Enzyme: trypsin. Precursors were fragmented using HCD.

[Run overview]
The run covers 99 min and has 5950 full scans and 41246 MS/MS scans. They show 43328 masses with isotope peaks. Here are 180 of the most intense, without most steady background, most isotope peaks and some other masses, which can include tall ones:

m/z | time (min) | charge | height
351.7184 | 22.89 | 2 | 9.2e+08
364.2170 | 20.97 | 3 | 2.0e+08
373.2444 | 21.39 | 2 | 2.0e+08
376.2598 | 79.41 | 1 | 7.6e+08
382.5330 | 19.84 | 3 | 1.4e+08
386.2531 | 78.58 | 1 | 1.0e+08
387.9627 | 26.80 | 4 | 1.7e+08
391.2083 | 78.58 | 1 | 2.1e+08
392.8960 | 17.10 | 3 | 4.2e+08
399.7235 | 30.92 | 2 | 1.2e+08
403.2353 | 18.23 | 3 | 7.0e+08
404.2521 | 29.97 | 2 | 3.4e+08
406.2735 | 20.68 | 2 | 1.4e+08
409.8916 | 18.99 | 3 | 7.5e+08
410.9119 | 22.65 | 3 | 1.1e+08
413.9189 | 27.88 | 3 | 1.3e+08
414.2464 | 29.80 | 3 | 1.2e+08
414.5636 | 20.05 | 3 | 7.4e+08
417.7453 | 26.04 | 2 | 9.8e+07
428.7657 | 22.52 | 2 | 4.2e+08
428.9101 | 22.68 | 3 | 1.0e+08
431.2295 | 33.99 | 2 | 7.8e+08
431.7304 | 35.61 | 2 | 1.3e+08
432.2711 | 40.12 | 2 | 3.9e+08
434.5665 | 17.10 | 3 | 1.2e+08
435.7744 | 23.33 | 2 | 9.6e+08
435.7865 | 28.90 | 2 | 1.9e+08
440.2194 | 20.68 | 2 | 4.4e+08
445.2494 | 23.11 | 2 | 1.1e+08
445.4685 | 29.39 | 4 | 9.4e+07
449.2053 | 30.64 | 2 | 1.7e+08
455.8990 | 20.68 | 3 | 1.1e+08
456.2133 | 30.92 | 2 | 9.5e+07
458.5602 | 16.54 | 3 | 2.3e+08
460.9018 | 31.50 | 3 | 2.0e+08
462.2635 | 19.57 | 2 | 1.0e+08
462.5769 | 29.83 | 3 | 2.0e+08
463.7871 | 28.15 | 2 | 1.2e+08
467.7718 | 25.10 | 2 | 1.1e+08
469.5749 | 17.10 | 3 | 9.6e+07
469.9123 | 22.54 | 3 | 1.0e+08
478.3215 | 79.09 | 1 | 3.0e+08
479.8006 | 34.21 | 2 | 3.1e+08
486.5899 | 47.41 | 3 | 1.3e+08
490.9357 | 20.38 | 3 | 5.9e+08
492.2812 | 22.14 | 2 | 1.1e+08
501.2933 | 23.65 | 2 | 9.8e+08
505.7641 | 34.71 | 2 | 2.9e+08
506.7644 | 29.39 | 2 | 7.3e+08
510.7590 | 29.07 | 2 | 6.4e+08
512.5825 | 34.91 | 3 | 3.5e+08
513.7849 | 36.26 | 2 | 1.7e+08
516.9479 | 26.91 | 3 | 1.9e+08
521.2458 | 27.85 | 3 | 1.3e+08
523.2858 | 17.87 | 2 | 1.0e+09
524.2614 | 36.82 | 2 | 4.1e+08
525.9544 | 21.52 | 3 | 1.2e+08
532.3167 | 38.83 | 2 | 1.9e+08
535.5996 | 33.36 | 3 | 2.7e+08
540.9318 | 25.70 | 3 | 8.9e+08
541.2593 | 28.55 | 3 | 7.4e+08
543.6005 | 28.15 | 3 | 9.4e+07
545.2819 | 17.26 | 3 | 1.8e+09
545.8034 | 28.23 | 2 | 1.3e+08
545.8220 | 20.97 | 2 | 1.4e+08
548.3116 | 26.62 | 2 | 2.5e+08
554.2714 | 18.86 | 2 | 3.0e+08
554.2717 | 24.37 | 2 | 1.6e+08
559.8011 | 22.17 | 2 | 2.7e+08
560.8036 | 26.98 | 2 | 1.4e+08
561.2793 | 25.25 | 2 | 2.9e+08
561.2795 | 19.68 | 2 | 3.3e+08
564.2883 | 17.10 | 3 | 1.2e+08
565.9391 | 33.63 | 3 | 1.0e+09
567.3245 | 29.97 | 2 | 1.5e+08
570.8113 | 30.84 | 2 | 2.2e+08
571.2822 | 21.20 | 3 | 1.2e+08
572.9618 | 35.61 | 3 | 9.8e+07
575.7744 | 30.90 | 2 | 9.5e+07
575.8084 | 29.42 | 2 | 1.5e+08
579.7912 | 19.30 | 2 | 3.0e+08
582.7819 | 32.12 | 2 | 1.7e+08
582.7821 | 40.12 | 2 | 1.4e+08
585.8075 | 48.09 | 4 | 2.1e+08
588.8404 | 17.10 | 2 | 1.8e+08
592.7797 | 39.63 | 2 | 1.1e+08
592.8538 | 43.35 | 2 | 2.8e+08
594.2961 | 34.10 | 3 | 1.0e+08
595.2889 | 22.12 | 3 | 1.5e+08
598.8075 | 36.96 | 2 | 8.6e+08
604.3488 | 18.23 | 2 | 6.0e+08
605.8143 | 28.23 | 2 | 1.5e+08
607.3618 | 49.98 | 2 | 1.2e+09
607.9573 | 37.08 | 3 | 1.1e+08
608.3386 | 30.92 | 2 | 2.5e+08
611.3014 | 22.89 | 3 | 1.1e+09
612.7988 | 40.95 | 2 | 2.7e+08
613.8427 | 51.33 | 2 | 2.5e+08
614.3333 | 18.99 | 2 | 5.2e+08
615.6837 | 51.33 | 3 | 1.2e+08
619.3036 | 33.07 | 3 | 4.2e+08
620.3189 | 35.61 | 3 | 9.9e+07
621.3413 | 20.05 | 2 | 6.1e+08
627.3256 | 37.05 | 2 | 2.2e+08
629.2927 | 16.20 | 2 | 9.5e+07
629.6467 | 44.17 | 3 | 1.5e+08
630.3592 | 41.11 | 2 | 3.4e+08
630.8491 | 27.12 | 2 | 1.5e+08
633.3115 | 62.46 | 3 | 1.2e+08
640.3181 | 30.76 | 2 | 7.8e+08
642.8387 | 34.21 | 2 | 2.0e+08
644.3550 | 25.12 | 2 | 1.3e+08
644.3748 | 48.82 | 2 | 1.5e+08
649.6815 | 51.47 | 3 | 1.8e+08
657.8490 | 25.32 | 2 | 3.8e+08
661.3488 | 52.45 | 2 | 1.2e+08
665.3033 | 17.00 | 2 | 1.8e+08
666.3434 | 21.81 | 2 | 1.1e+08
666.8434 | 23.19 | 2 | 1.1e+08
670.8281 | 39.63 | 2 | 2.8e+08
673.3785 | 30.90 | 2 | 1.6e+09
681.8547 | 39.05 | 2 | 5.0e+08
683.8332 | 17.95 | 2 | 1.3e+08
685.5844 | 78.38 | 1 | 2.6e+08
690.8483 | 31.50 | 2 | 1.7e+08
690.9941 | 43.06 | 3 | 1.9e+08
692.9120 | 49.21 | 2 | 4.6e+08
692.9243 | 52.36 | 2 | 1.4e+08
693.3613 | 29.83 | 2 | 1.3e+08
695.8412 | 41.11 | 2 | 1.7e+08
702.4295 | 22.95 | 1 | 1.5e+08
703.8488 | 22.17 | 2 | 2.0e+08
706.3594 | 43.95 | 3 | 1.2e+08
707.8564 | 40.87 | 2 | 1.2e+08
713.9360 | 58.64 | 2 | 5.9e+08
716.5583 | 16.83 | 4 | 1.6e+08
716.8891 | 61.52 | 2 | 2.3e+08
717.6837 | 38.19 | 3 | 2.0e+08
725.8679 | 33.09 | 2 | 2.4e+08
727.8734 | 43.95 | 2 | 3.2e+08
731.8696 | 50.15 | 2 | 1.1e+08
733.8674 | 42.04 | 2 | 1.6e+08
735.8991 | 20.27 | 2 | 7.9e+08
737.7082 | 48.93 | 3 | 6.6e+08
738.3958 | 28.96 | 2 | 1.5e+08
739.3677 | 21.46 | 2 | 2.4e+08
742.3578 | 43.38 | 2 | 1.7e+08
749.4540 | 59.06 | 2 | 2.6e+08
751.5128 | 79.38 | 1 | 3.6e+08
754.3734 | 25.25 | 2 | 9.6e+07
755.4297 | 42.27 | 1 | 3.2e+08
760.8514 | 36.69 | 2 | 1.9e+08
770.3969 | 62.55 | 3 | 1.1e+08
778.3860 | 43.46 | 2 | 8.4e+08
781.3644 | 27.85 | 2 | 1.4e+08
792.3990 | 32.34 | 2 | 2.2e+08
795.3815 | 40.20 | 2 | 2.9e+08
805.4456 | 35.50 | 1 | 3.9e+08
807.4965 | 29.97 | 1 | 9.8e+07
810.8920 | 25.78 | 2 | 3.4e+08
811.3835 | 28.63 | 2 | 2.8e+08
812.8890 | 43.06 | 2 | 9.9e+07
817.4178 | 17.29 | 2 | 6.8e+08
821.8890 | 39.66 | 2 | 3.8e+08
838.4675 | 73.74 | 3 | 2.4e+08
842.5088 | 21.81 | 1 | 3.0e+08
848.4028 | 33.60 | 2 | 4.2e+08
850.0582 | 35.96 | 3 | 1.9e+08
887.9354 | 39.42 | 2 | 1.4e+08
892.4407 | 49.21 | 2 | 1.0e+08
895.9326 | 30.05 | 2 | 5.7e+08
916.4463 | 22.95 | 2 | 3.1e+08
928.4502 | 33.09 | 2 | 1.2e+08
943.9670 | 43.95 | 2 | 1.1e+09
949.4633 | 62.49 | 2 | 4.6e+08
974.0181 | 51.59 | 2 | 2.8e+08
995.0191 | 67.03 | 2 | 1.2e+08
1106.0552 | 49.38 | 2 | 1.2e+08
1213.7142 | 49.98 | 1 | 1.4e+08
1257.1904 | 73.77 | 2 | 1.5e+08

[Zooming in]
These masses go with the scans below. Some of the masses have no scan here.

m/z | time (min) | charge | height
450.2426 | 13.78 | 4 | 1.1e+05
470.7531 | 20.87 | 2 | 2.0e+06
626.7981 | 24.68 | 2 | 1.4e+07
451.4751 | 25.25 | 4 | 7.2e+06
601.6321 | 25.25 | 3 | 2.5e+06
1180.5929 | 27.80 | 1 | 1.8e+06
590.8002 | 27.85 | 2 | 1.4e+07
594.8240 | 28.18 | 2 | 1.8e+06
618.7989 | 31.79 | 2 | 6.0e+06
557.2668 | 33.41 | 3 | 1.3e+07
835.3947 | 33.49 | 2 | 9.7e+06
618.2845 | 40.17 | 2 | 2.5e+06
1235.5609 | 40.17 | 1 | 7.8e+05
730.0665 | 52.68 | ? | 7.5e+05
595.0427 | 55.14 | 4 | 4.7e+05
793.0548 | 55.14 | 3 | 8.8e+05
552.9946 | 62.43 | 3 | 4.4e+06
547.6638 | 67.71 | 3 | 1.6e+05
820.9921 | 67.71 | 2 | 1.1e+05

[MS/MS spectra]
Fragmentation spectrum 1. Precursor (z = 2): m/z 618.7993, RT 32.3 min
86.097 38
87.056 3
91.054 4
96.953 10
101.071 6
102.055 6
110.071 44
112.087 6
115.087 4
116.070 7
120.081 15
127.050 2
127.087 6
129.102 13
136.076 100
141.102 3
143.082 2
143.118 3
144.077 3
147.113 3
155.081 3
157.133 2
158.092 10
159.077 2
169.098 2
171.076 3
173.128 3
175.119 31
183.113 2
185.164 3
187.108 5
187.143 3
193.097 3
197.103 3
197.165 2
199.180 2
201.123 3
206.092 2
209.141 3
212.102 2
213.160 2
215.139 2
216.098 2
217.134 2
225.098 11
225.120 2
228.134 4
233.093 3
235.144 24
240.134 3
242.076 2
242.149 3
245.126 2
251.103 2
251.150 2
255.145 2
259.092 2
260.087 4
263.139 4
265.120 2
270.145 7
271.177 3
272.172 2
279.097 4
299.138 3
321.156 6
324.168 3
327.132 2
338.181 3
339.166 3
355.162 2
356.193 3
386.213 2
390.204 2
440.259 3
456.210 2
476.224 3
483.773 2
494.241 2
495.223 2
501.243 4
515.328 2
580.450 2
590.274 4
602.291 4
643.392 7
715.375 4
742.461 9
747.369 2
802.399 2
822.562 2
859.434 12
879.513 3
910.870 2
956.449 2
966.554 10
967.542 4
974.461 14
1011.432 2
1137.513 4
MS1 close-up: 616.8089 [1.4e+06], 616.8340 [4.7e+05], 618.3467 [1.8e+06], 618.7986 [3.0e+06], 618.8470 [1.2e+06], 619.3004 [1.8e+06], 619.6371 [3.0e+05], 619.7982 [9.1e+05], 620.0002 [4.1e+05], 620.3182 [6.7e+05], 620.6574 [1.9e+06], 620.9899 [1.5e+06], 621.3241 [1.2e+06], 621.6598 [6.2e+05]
Suggested sequence: VYDGSLTYYR
Estimated confidence: 99%
Marked peaks: 175.119 (y1+), 338.181 (y2+), 501.243 (y3+), 602.291 (y4+), 715.375 (y5+), 802.399 (y6+), 859.434 (y7+), 974.461 (y8+), 1137.513 (y9+), 263.139 (b2+), 158.092 (y1-NH3+), 321.156 (y2-NH3+), 956.449 (y8-H2O+), 245.126 (b2-H2O+), 235.144 (a2+), 173.128 (SL-CO internal), 183.113 (SL-H2O internal), 187.143 (LT-CO internal), 201.123 (SL internal), 215.139 (LT internal), 242.076 (DGS-H2O internal), 251.103 (YD-CO internal), 260.087 (DGS internal), 279.097 (YD internal), 299.138 (YY-CO internal), 327.132 (YY internal), 86.097 (imm L/I), 112.087 (imm R-NH3), 136.076 (imm Y)

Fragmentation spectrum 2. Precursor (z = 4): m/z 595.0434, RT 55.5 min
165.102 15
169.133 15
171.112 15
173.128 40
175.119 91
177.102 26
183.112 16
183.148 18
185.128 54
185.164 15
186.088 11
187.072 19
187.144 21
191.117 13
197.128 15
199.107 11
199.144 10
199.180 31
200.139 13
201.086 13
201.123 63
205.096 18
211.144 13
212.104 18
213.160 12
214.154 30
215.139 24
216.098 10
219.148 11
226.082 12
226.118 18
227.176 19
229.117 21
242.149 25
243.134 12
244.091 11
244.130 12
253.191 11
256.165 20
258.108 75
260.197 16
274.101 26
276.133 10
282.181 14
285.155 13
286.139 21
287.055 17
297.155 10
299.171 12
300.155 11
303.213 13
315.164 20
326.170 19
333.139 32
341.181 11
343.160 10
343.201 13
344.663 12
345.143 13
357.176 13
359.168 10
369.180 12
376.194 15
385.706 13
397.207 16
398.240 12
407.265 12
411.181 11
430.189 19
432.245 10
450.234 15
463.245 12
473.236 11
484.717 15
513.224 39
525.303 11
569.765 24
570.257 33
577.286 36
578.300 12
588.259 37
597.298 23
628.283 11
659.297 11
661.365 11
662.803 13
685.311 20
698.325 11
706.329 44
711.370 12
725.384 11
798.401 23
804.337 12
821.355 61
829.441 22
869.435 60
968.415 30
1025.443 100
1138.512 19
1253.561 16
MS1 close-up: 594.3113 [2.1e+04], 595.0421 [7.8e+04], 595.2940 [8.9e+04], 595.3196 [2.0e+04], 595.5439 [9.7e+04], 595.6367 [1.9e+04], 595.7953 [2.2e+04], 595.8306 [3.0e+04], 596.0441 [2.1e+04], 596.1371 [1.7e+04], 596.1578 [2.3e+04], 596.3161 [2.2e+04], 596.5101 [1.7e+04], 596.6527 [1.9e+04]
Suggested sequence: SADAKDPLALAADLGFDENC[+57.0215]KR
Estimated confidence: 99%
Marked peaks: 175.119 (y1+), 303.213 (y2+), 463.245 (y3+), 577.286 (y4+), 706.329 (y5+), 821.355 (y6+), 411.181 (y6++), 968.415 (y7+), 484.717 (y7++), 1025.443 (y8+), 513.224 (y8++), 1138.512 (y9+), 569.765 (y9++), 1253.561 (y10+), 662.803 (y11++), 698.325 (y12++), 597.298 (y16+++), 274.101 (b3+), 345.143 (b4+), 473.236 (b5+), 588.259 (b6+), 685.311 (b7+), 343.160 (b7++), 798.401 (b8+), 869.435 (b9+), 344.663 (y5-H2O++), 804.337 (y6-NH3+), 570.257 (b6-H2O+), 256.165 (ALA internal), 258.108 (ADA internal), 282.181 (PLA internal), 286.139 (DLG internal), 300.155 (ADL internal), 315.164 (DAK internal), 326.170 (DPL internal), 341.181 (KDP internal), 357.176 (ADLG internal), 397.207 (DPLA internal), 430.189 (DAKD internal)

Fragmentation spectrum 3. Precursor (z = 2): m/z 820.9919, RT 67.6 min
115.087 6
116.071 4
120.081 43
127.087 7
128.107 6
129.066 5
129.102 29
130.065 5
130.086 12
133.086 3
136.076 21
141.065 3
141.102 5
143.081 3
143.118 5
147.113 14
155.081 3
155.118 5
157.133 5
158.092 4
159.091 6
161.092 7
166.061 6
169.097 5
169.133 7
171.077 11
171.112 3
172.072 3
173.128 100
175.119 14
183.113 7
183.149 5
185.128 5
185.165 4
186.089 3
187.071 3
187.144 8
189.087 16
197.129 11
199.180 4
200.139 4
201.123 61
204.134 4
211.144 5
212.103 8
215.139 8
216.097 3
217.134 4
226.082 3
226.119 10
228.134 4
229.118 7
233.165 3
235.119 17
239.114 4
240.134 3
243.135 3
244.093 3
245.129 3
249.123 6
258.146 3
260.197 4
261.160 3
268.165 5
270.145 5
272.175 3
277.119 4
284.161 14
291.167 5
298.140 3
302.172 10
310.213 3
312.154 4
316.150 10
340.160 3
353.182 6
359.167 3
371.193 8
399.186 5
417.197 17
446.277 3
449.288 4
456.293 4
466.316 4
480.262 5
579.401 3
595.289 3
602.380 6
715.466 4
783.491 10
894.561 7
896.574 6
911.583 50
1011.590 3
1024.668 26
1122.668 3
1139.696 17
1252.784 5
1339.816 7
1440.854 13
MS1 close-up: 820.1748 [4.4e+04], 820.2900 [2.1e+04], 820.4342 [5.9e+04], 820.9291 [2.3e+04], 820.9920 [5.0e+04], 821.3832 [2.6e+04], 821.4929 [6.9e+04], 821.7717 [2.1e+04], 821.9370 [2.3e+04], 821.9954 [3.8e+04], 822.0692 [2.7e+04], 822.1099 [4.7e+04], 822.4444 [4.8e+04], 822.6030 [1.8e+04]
Suggested sequence: TVTSLDLPVLRWLK
Estimated confidence: 99%
Marked peaks: 147.113 (y1+), 260.197 (y2+), 446.277 (y3+), 602.380 (y4+), 715.466 (y5+), 911.583 (y7+), 456.293 (y7++), 1024.668 (y8+), 1139.696 (y9+), 1252.784 (y10+), 1339.816 (y11+), 1440.854 (y12+), 201.123 (b2+), 302.172 (b3+), 129.102 (y1-H2O+), 130.086 (y1-NH3+), 894.561 (y7-NH3+), 1122.668 (y9-NH3+), 183.113 (b2-H2O+), 284.161 (b3-H2O+), 371.193 (b4-H2O+), 173.128 (a2+), 161.092 (TS-CO internal), 169.133 (PV-CO internal), 171.077 (TS-H2O internal), 183.149 (LP-CO internal), 189.087 (TS internal), 197.129 (PV internal), 211.144 (LP internal), 229.118 (LD internal), 298.140 (SLD-H2O internal), 310.213 (LPV internal), 316.150 (SLD internal), 417.197 (TSLD internal), 466.316 (PVLR internal), 159.091 (imm W)

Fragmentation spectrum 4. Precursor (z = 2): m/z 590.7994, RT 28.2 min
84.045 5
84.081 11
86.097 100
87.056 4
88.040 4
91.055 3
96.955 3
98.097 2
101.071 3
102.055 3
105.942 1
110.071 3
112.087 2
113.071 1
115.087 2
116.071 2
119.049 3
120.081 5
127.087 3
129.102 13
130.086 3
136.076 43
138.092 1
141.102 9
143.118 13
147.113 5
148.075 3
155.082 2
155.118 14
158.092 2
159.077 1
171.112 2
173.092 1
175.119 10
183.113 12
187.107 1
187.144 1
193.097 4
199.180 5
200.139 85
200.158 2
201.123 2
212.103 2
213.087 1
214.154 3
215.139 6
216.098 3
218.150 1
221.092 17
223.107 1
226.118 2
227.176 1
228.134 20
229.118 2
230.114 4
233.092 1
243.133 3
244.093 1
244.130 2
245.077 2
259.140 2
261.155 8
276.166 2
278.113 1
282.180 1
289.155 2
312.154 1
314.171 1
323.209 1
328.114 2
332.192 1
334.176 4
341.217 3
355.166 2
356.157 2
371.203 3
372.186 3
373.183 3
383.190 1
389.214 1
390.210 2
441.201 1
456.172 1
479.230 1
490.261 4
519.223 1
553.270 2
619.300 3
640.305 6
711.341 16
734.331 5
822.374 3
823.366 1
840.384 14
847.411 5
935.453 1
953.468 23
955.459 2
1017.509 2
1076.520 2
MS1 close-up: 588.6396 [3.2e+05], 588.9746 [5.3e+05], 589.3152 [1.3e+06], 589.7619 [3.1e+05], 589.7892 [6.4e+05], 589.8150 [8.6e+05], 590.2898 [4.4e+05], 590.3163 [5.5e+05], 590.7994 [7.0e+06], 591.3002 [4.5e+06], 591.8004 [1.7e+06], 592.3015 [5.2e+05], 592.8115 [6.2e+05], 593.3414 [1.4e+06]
Suggested sequence: YGLLDETQNK
Estimated confidence: 90%
Marked peaks: 147.113 (y1+), 261.155 (y2+), 389.214 (y3+), 490.261 (y4+), 619.300 (y5+), 734.331 (y6+), 847.411 (y7+), 221.092 (b2+), 334.176 (b3+), 129.102 (y1-H2O+), 130.086 (y1-NH3+), 244.130 (y2-NH3+), 371.203 (y3-H2O+), 372.186 (y3-NH3+), 193.097 (a2+), 84.045 (imm E-H2O), 84.081 (imm K-NH3), 86.097 (imm L/I), 87.056 (imm N), 88.040 (imm D), 101.071 (imm Q), 102.055 (imm E), 136.076 (imm Y)
Probable co-eluting peptide: NILEASYNTR, charge 2, m/z 590.80; its peaks: 175.119 (y1+), 228.134 (b2+), 276.166 (y2+), 341.217 (b3+), 390.210 (y3+), 553.270 (y4+), 640.305 (y5+), 711.341 (y6+), 840.384 (y7+), 953.468 (y8+)

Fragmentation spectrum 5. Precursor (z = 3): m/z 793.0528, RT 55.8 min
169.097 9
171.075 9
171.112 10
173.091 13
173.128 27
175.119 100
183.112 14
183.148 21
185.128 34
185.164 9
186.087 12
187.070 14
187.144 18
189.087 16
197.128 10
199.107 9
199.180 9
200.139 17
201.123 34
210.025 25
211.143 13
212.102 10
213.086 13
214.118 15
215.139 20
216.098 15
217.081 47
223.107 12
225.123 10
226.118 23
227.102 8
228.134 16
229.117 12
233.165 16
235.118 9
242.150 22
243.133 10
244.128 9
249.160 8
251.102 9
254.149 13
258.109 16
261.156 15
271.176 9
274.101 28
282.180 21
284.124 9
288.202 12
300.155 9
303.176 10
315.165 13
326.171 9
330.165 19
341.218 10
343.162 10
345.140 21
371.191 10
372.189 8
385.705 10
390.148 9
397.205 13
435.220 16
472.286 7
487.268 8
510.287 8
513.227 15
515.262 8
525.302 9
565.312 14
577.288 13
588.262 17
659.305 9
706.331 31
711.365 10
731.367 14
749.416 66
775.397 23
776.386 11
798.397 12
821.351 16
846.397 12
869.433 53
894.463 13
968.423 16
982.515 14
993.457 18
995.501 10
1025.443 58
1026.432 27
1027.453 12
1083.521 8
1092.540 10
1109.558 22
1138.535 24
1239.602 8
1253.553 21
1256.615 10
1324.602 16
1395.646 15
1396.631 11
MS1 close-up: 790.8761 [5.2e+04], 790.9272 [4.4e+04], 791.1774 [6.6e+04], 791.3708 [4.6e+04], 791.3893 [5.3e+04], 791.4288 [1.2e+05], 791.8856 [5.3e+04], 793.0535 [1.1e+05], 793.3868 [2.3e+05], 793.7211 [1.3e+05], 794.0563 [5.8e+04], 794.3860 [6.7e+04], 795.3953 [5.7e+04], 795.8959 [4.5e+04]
The same neutral mass as scan 2, at another charge and at about the same time. The peaks in common include scan 2's y4+, y5+, y6+, y7+, y8+, y8++, y9+ and y10+.
Suggested sequence: SADAKDPLALAADLGFDENC[+57.0215]KR
Estimated confidence: 99%
Marked peaks: 175.119 (y1+), 577.288 (y4+), 706.331 (y5+), 821.351 (y6+), 968.423 (y7+), 1025.443 (y8+), 513.227 (y8++), 1138.535 (y9+), 1253.553 (y10+), 1324.602 (y11+), 1395.646 (y12+), 274.101 (b3+), 345.140 (b4+), 588.262 (b6+), 343.162 (b7++), 798.397 (b8+), 869.433 (b9+), 435.220 (b9++), 982.515 (b10+), 1239.602 (b13+), 258.109 (ADA internal), 282.180 (PLA internal), 300.155 (ADL internal), 315.165 (DAK internal), 326.171 (DPL internal), 371.191 (LAAD internal), 397.205 (DPLA internal)

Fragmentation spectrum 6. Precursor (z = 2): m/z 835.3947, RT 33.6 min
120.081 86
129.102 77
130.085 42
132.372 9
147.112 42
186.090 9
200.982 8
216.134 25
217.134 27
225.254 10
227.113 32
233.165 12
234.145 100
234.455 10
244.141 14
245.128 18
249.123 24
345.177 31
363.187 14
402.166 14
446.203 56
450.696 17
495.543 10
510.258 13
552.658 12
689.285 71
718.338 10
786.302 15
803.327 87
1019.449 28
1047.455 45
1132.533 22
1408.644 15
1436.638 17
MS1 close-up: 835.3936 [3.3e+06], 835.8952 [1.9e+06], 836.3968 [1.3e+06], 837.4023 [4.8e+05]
Suggested sequence: SRSDQDNPFIFESK
Estimated confidence: 99%
Marked peaks: 147.112 (y1+), 234.145 (y2+), 363.187 (y3+), 510.258 (y4+), 244.141 (b2+), 446.203 (b4+), 689.285 (b6+), 803.327 (b7+), 402.166 (b7++), 450.696 (b8++), 1047.455 (b9+), 1436.638 (b12+), 129.102 (y1-H2O+), 130.085 (y1-NH3+), 216.134 (y2-H2O+), 345.177 (y3-H2O+), 1408.644 (y12-H2O+), 227.113 (b2-NH3+), 786.302 (b7-NH3+), 1019.449 (a9+), 217.134 (PF-CO internal), 245.128 (PF internal), 120.081 (imm F)

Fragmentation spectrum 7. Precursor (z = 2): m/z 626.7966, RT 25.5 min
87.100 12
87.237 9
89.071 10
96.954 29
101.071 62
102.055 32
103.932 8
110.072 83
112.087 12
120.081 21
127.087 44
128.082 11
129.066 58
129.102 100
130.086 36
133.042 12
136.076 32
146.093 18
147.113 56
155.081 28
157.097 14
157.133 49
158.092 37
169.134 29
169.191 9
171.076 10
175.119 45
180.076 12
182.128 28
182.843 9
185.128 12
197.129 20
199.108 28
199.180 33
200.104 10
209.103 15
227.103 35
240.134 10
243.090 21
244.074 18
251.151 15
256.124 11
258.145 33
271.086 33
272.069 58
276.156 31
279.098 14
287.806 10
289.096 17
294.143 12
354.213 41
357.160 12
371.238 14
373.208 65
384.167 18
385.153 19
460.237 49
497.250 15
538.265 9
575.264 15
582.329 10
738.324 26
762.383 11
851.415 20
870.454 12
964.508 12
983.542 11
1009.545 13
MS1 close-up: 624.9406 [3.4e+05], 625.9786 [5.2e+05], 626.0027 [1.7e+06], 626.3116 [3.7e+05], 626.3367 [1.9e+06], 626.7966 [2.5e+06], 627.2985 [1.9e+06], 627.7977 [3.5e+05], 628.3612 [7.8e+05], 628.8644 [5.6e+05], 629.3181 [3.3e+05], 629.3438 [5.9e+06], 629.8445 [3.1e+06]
Suggested sequence: QC[+57.0215]LIYDSPEK
Estimated confidence: 99%
Marked peaks: 147.113 (y1+), 276.156 (y2+), 373.208 (y3+), 460.237 (y4+), 575.264 (y5+), 738.324 (y6+), 851.415 (y7+), 964.508 (y8+), 289.096 (b2+), 129.102 (y1-H2O+), 130.086 (y1-NH3+), 258.145 (y2-H2O+), 271.086 (b2-H2O+), 272.069 (b2-NH3+), 384.167 (b3-H2O+), 385.153 (b3-NH3+), 497.250 (b4-H2O+), 101.071 (a1+), 102.055 (imm E), 133.042 (imm C(cam)), 136.076 (imm Y)

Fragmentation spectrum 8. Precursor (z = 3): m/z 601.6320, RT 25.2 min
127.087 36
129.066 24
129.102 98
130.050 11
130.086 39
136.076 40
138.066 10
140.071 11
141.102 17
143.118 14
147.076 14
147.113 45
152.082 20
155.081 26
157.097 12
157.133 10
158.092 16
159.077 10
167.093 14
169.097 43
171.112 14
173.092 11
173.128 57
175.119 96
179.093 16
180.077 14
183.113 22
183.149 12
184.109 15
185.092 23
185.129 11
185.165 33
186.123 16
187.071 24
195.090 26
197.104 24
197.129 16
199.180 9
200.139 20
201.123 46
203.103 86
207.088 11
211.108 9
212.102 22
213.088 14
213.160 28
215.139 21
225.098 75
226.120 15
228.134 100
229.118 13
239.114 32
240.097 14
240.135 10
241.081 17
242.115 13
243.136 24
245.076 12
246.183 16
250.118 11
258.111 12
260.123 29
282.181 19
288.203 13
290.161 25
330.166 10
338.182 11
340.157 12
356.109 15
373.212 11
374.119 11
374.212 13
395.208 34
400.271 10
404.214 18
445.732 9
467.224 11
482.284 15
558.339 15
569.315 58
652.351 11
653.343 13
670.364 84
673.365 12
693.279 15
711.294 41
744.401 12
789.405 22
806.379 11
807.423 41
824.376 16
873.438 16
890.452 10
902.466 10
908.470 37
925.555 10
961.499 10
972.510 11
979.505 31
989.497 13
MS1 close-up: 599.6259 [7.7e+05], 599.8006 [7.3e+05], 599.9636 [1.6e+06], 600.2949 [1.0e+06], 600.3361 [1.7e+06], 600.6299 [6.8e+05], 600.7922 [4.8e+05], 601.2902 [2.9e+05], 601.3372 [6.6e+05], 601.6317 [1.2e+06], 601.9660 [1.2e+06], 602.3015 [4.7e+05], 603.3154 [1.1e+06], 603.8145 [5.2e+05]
Suggested sequence: HSLEEDLATHTSGHLR
Estimated confidence: 99%
Marked peaks: 175.119 (y1+), 288.203 (y2+), 482.284 (y4+), 569.315 (y5+), 670.364 (y6+), 807.423 (y7+), 404.214 (y7++), 908.470 (y8+), 979.505 (y9+), 225.098 (b2+), 338.182 (b3+), 467.224 (b4+), 711.294 (b6+), 824.376 (b7+), 158.092 (y1-NH3+), 652.351 (y6-H2O+), 653.343 (y6-NH3+), 789.405 (y7-H2O+), 395.208 (y7-H2O++), 890.452 (y8-H2O+), 445.732 (y8-H2O++), 961.499 (y9-H2O+), 207.088 (b2-H2O+), 693.279 (b6-H2O+), 197.104 (a2+), 330.166 (SLE internal), 356.109 (EED-H2O internal), 374.119 (EED internal)

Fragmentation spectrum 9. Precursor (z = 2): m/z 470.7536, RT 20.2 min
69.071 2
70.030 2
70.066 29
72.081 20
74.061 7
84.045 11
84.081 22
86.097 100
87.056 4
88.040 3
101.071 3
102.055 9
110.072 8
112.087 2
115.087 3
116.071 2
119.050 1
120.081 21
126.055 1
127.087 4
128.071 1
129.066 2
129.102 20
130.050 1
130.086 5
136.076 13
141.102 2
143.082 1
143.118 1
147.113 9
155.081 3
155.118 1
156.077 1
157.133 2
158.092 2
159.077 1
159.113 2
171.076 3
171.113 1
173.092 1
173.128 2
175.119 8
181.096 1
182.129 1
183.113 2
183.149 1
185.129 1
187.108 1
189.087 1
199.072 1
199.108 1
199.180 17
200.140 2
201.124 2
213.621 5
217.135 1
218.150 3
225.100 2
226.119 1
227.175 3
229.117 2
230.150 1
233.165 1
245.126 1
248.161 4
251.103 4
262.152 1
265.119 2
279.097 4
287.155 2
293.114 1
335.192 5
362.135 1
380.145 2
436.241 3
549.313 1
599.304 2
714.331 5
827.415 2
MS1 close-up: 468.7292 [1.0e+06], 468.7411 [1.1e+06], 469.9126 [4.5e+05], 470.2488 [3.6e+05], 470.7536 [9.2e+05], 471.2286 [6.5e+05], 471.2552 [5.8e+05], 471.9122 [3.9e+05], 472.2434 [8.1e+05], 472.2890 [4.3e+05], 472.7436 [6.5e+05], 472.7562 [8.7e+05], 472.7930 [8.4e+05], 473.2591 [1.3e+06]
Suggested sequence: LIDYTSTK
Estimated confidence: 85%
Other candidates: LLDYTSTK - 15%
These differ only by I and L, which have the same mass.
Marked peaks (first sequence): 147.113 (y1+), 248.161 (y2+), 335.192 (y3+), 436.241 (y4+), 599.304 (y5+), 714.331 (y6+), 827.415 (y7+), 227.175 (b2+), 129.102 (y1-H2O+), 130.086 (y1-NH3+), 230.150 (y2-H2O+), 199.180 (a2+), 362.135 (DYT-H2O internal), 380.145 (DYT internal), 74.061 (imm T), 84.081 (imm K-NH3), 86.097 (imm L/I), 88.040 (imm D), 136.076 (imm Y)

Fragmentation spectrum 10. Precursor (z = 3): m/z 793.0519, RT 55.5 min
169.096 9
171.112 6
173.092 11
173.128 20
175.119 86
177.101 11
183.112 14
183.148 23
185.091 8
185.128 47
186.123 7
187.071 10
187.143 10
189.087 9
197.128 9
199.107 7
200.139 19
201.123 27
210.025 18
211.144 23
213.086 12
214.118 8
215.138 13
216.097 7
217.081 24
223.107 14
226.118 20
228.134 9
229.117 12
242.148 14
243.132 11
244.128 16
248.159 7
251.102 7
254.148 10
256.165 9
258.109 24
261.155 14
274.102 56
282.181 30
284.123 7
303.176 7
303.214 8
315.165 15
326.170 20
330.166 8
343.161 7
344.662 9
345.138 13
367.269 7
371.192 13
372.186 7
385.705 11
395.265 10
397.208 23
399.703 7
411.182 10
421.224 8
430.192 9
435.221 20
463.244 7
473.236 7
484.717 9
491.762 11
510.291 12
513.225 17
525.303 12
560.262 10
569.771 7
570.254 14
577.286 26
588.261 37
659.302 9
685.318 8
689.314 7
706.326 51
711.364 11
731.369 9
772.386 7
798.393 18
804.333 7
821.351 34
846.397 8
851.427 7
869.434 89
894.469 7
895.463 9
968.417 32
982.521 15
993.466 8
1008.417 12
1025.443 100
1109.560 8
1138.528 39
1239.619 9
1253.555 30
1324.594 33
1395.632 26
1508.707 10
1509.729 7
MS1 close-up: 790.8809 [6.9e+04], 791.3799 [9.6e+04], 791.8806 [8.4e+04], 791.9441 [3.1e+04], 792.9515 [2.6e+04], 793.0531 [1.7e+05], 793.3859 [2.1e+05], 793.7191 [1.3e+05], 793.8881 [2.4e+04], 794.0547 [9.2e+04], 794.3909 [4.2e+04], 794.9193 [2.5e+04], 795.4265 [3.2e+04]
The same precursor as scan 5 and at about the same time. The peaks in common include that scan's y6+, y7+, y8+, y8++, y9+, y10+, y11+ and y12+.
Suggested sequence: SADAKDPLALAADLGFDENC[+57.0215]KR
Estimated confidence: 99%
Marked peaks: 175.119 (y1+), 303.214 (y2+), 463.244 (y3+), 577.286 (y4+), 706.326 (y5+), 821.351 (y6+), 411.182 (y6++), 968.417 (y7+), 484.717 (y7++), 1025.443 (y8+), 513.225 (y8++), 1138.528 (y9+), 569.771 (y9++), 1253.555 (y10+), 1324.594 (y11+), 1395.632 (y12+), 1508.707 (y13+), 274.102 (b3+), 345.138 (b4+), 473.236 (b5+), 588.261 (b6+), 685.318 (b7+), 343.161 (b7++), 798.393 (b8+), 399.703 (b8++), 869.434 (b9+), 435.221 (b9++), 982.521 (b10+), 491.762 (b10++), 1239.619 (b13+), 560.262 (y4-NH3+), 344.662 (y5-H2O++), 804.333 (y6-NH3+), 1008.417 (y8-NH3+), 570.254 (b6-H2O+), 851.427 (b9-H2O+), 171.112 (LG internal), 183.148 (PL-CO internal), 185.091 (DP-CO internal), 185.128 (LA internal), 187.071 (AD internal), 200.139 (AK internal), 201.123 (DL-CO internal), 211.144 (PL internal), 213.086 (DP internal), 229.117 (DL internal), 244.128 (KD internal), 256.165 (ALA internal), 258.109 (ADA internal), 282.181 (PLA internal), 315.165 (DAK internal), 326.170 (DPL internal), 371.192 (LAAD internal), 395.265 (PLAL internal), 397.208 (DPLA internal), 430.192 (DAKD internal)

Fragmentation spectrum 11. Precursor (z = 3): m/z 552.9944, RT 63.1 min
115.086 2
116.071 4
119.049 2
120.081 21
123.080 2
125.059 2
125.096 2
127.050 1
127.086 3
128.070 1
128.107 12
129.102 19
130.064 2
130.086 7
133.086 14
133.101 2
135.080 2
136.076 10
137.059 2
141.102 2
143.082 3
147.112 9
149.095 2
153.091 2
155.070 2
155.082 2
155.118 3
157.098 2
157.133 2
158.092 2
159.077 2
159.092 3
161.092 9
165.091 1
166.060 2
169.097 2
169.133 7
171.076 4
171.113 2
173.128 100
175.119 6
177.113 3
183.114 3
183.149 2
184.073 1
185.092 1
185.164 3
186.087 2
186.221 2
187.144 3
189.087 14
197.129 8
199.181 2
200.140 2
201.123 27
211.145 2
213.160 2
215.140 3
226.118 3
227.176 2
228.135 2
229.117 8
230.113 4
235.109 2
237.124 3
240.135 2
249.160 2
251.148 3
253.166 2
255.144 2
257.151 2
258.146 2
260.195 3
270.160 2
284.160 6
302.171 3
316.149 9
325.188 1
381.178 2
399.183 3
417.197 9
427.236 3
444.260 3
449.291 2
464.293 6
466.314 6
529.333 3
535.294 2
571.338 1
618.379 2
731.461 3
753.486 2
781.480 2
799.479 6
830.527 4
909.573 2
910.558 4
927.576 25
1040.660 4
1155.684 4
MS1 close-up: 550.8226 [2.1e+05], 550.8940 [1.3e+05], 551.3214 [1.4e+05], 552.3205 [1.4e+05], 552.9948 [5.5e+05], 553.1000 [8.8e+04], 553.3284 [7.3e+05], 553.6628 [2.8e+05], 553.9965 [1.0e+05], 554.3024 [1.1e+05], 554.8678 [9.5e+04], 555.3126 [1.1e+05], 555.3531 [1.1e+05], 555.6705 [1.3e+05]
Against scan 3, the neutral mass is about 15.99 Da heavier. Recurring here: scan 3's b2+, b3+, y1+ and y2+. Shifted by that mass, divided by the ion's charge: that scan's y4+ to 618.379, y5+ to 731.461, y7+ to 927.576, y7++ to 464.293, y8+ to 1040.660.
Suggested sequence: TVTSLDLPVLRW[+15.9949]LK
Estimated confidence: 75%
Marked peaks: 147.112 (y1+), 260.195 (y2+), 618.379 (y4+), 731.461 (y5+), 830.527 (y6+), 927.576 (y7+), 464.293 (y7++), 1040.660 (y8+), 1155.684 (y9+), 201.123 (b2+), 302.171 (b3+), 129.102 (y1-H2O+), 130.086 (y1-NH3+), 444.260 (y3-H2O+), 910.558 (y7-NH3+), 183.114 (b2-H2O+), 284.160 (b3-H2O+), 173.128 (a2+), 161.092 (TS-CO internal), 169.133 (PV-CO internal), 171.076 (TS-H2O internal), 183.149 (LP-CO internal), 185.164 (VL-CO internal), 189.087 (TS internal), 197.129 (PV internal), 211.145 (LP internal), 213.160 (VL internal), 229.117 (LD internal), 316.149 (SLD internal), 417.197 (TSLD internal), 466.314 (PVLR internal), 571.338 (VLRW[+15.9949] internal), 159.092 (imm W)

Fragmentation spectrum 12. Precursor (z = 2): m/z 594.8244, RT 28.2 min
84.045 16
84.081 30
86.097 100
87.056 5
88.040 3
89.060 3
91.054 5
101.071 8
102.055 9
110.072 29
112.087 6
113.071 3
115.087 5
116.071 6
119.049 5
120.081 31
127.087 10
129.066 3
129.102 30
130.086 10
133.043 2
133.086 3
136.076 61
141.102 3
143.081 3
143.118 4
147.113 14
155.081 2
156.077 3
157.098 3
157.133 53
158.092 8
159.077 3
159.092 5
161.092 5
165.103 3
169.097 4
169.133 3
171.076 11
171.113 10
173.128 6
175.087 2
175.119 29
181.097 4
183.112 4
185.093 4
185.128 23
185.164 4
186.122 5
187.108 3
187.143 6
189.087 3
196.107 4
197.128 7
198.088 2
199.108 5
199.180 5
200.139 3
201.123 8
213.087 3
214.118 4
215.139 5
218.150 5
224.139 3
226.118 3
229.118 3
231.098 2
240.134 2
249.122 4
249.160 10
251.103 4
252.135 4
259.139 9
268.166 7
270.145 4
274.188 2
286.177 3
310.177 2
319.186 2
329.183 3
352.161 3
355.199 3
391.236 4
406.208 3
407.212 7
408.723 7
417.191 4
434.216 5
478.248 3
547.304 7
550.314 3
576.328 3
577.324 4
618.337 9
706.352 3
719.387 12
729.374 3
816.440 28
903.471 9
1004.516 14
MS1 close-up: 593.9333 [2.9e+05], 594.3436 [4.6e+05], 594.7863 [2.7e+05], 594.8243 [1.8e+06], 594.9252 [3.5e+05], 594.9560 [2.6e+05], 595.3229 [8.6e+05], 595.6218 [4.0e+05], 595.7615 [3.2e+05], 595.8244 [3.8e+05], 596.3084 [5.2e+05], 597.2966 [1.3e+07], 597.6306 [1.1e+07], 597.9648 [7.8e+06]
Suggested sequence: AITSPTAIC[+57.0215]VR
Estimated confidence: 99%
Marked peaks: 175.119 (y1+), 274.188 (y2+), 434.216 (y3+), 547.304 (y4+), 618.337 (y5+), 719.387 (y6+), 816.440 (y7+), 408.723 (y7++), 903.471 (y8+), 1004.516 (y9+), 185.128 (b2+), 286.177 (b3+), 158.092 (y1-NH3+), 417.191 (y3-NH3+), 268.166 (b3-H2O+), 355.199 (b4-H2O+), 157.133 (a2+), 252.135 (PTA-H2O internal), 270.145 (PTA internal), 86.097 (imm L/I), 112.087 (imm R-NH3), 133.043 (imm C(cam))

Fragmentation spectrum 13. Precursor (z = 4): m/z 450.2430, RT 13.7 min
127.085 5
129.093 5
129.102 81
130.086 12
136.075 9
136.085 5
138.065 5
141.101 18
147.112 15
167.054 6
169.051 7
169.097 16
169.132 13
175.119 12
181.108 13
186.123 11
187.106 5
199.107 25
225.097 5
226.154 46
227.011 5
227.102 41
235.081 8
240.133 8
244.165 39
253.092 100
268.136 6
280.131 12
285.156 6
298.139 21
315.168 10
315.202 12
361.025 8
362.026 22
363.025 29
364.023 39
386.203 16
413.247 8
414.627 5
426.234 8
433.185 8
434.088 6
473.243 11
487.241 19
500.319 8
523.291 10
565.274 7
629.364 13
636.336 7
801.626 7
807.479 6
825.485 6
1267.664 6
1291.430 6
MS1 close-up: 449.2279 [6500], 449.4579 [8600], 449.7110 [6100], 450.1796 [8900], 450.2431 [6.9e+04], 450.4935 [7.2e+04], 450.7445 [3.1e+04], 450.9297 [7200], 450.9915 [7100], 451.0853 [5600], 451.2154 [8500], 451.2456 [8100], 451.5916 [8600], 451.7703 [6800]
Suggested sequence: HDPTPKPEAPVEK[+57.0215]APK
Estimated confidence: 40%
Marked peaks: 147.112 (y1+), 244.165 (y2+), 315.202 (y3+), 500.319 (y4+), 629.364 (y5+), 825.485 (y7+), 413.247 (y7++), 253.092 (b2+), 487.241 (b9++), 129.102 (y1-H2O+), 130.086 (y1-NH3+), 226.154 (y2-H2O+), 807.479 (y7-H2O+), 235.081 (b2-H2O+), 433.185 (b4-H2O+), 225.097 (a2+), 280.131 (PEA-H2O internal), 298.139 (PEA internal), 386.203 (EK[+57.0215]A internal), 426.234 (KPEA internal), 523.291 (PKPEA internal)

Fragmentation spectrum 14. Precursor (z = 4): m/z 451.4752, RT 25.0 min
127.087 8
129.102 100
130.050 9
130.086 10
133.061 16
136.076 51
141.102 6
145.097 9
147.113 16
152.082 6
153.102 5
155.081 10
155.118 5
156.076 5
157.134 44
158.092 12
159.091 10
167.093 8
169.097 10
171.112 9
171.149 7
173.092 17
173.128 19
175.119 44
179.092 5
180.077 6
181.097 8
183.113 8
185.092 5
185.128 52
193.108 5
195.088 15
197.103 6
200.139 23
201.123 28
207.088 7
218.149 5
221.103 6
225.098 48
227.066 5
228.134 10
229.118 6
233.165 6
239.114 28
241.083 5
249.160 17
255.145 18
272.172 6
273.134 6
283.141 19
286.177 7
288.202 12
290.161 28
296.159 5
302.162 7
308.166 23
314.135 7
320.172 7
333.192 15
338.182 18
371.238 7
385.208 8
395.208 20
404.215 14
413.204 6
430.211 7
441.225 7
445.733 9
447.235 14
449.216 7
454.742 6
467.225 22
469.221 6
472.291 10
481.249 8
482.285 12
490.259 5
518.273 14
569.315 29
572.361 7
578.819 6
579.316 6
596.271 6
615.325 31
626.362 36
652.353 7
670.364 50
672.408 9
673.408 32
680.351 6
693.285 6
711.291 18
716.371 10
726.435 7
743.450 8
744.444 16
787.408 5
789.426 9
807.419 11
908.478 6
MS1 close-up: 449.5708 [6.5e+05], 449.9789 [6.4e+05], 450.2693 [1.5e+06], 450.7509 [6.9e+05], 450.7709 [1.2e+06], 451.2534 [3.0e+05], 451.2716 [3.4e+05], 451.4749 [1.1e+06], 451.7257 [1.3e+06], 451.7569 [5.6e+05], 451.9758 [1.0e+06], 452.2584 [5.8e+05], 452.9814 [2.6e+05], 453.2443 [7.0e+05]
The same neutral mass as scan 8, at another charge and at about the same time. The peaks in common include that scan's y1+, y2+, y4+, y5+, y6+, y7+, y7++ and y8+.
Suggested sequence: HSLEEDLATHTSGHLR
Estimated confidence: 99%
Marked peaks: 175.119 (y1+), 288.202 (y2+), 482.285 (y4+), 569.315 (y5+), 670.364 (y6+), 807.419 (y7+), 404.215 (y7++), 908.478 (y8+), 454.742 (y8++), 490.259 (y9++), 225.098 (b2+), 338.182 (b3+), 467.225 (b4+), 596.271 (b5+), 711.291 (b6+), 158.092 (y1-NH3+), 652.353 (y6-H2O+), 789.426 (y7-H2O+), 395.208 (y7-H2O++), 445.733 (y8-H2O++), 481.249 (y9-H2O++), 207.088 (b2-H2O+), 320.172 (b3-H2O+), 449.216 (b4-H2O+), 693.285 (b6-H2O+), 197.103 (a2+)
Probable co-eluting peptide: IATPANWK, charge 2, m/z 450.75; its peaks: 147.113 (y1+), 185.128 (b2+), 286.177 (b3+), 333.192 (y2+), 447.235 (y3+), 518.273 (y4+), 615.325 (y5+), 716.371 (y6+), 787.408 (y7+)

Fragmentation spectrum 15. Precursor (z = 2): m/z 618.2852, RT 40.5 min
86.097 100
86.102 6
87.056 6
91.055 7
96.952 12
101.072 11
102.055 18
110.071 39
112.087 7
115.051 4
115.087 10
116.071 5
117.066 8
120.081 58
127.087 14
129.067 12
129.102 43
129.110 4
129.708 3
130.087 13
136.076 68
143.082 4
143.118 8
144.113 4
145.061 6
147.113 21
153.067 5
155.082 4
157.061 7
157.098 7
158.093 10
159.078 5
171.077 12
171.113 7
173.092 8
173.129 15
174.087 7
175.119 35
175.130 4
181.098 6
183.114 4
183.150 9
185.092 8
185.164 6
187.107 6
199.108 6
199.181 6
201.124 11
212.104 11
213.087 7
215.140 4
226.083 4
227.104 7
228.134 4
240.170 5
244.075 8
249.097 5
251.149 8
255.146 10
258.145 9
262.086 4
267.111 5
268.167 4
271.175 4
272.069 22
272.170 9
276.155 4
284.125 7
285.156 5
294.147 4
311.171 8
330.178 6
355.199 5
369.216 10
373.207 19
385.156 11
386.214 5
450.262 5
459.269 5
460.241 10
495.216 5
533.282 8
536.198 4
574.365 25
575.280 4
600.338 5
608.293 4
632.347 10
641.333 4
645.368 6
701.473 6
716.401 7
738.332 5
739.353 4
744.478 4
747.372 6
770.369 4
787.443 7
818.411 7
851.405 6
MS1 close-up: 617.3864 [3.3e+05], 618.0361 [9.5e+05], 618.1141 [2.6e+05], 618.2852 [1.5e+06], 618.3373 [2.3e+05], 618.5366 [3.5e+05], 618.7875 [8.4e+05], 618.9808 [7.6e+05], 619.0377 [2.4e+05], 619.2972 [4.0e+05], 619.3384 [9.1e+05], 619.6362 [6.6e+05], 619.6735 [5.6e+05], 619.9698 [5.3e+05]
Compared with scan 7, the neutral mass is about 17.02 Da lighter. Recurring here: scan 7's y1+, y2+, y3+, y4+, y6+ and y7+. Shifted by that mass: scan 7's b2+ to 272.069.
Suggested sequence: [-17.0265]-QC[+57.0215]LIYDSPEK
Estimated confidence: 99%
Marked peaks: 147.113 (y1+), 276.155 (y2+), 373.207 (y3+), 460.241 (y4+), 738.332 (y6+), 851.405 (y7+), 272.069 (b2+), 385.156 (b3+), 129.102 (y1-H2O+), 130.087 (y1-NH3+), 258.145 (y2-H2O+), 355.199 (y3-H2O+), 244.075 (a2+), 86.097 (imm L/I), 101.072 (imm Q), 102.055 (imm E), 136.076 (imm Y)

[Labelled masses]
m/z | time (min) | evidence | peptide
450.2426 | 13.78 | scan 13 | HDPTPKPEAPVEK[+57.0215]APK (only a guess)
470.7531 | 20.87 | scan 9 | LIDYTSTK
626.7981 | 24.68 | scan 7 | QC[+57.0215]LIYDSPEK
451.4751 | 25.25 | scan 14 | HSLEEDLATHTSGHLR
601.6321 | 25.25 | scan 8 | HSLEEDLATHTSGHLR
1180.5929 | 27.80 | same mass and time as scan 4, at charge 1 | YGLLDETQNK
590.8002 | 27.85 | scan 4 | YGLLDETQNK
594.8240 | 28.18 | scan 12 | AITSPTAIC[+57.0215]VR
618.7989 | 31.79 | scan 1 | VYDGSLTYYR
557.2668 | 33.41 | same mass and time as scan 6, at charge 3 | SRSDQDNPFIFESK
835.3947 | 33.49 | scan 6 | SRSDQDNPFIFESK
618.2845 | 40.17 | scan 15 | [-17.0265]-QC[+57.0215]LIYDSPEK
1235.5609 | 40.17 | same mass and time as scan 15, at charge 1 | [-17.0265]-QC[+57.0215]LIYDSPEK
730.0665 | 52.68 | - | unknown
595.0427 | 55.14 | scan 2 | SADAKDPLALAADLGFDENC[+57.0215]KR
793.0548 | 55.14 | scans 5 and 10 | SADAKDPLALAADLGFDENC[+57.0215]KR
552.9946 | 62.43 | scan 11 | TVTSLDLPVLRW[+15.9949]LK (uncertain)
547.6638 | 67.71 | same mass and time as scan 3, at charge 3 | TVTSLDLPVLRWLK
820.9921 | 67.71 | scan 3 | TVTSLDLPVLRWLK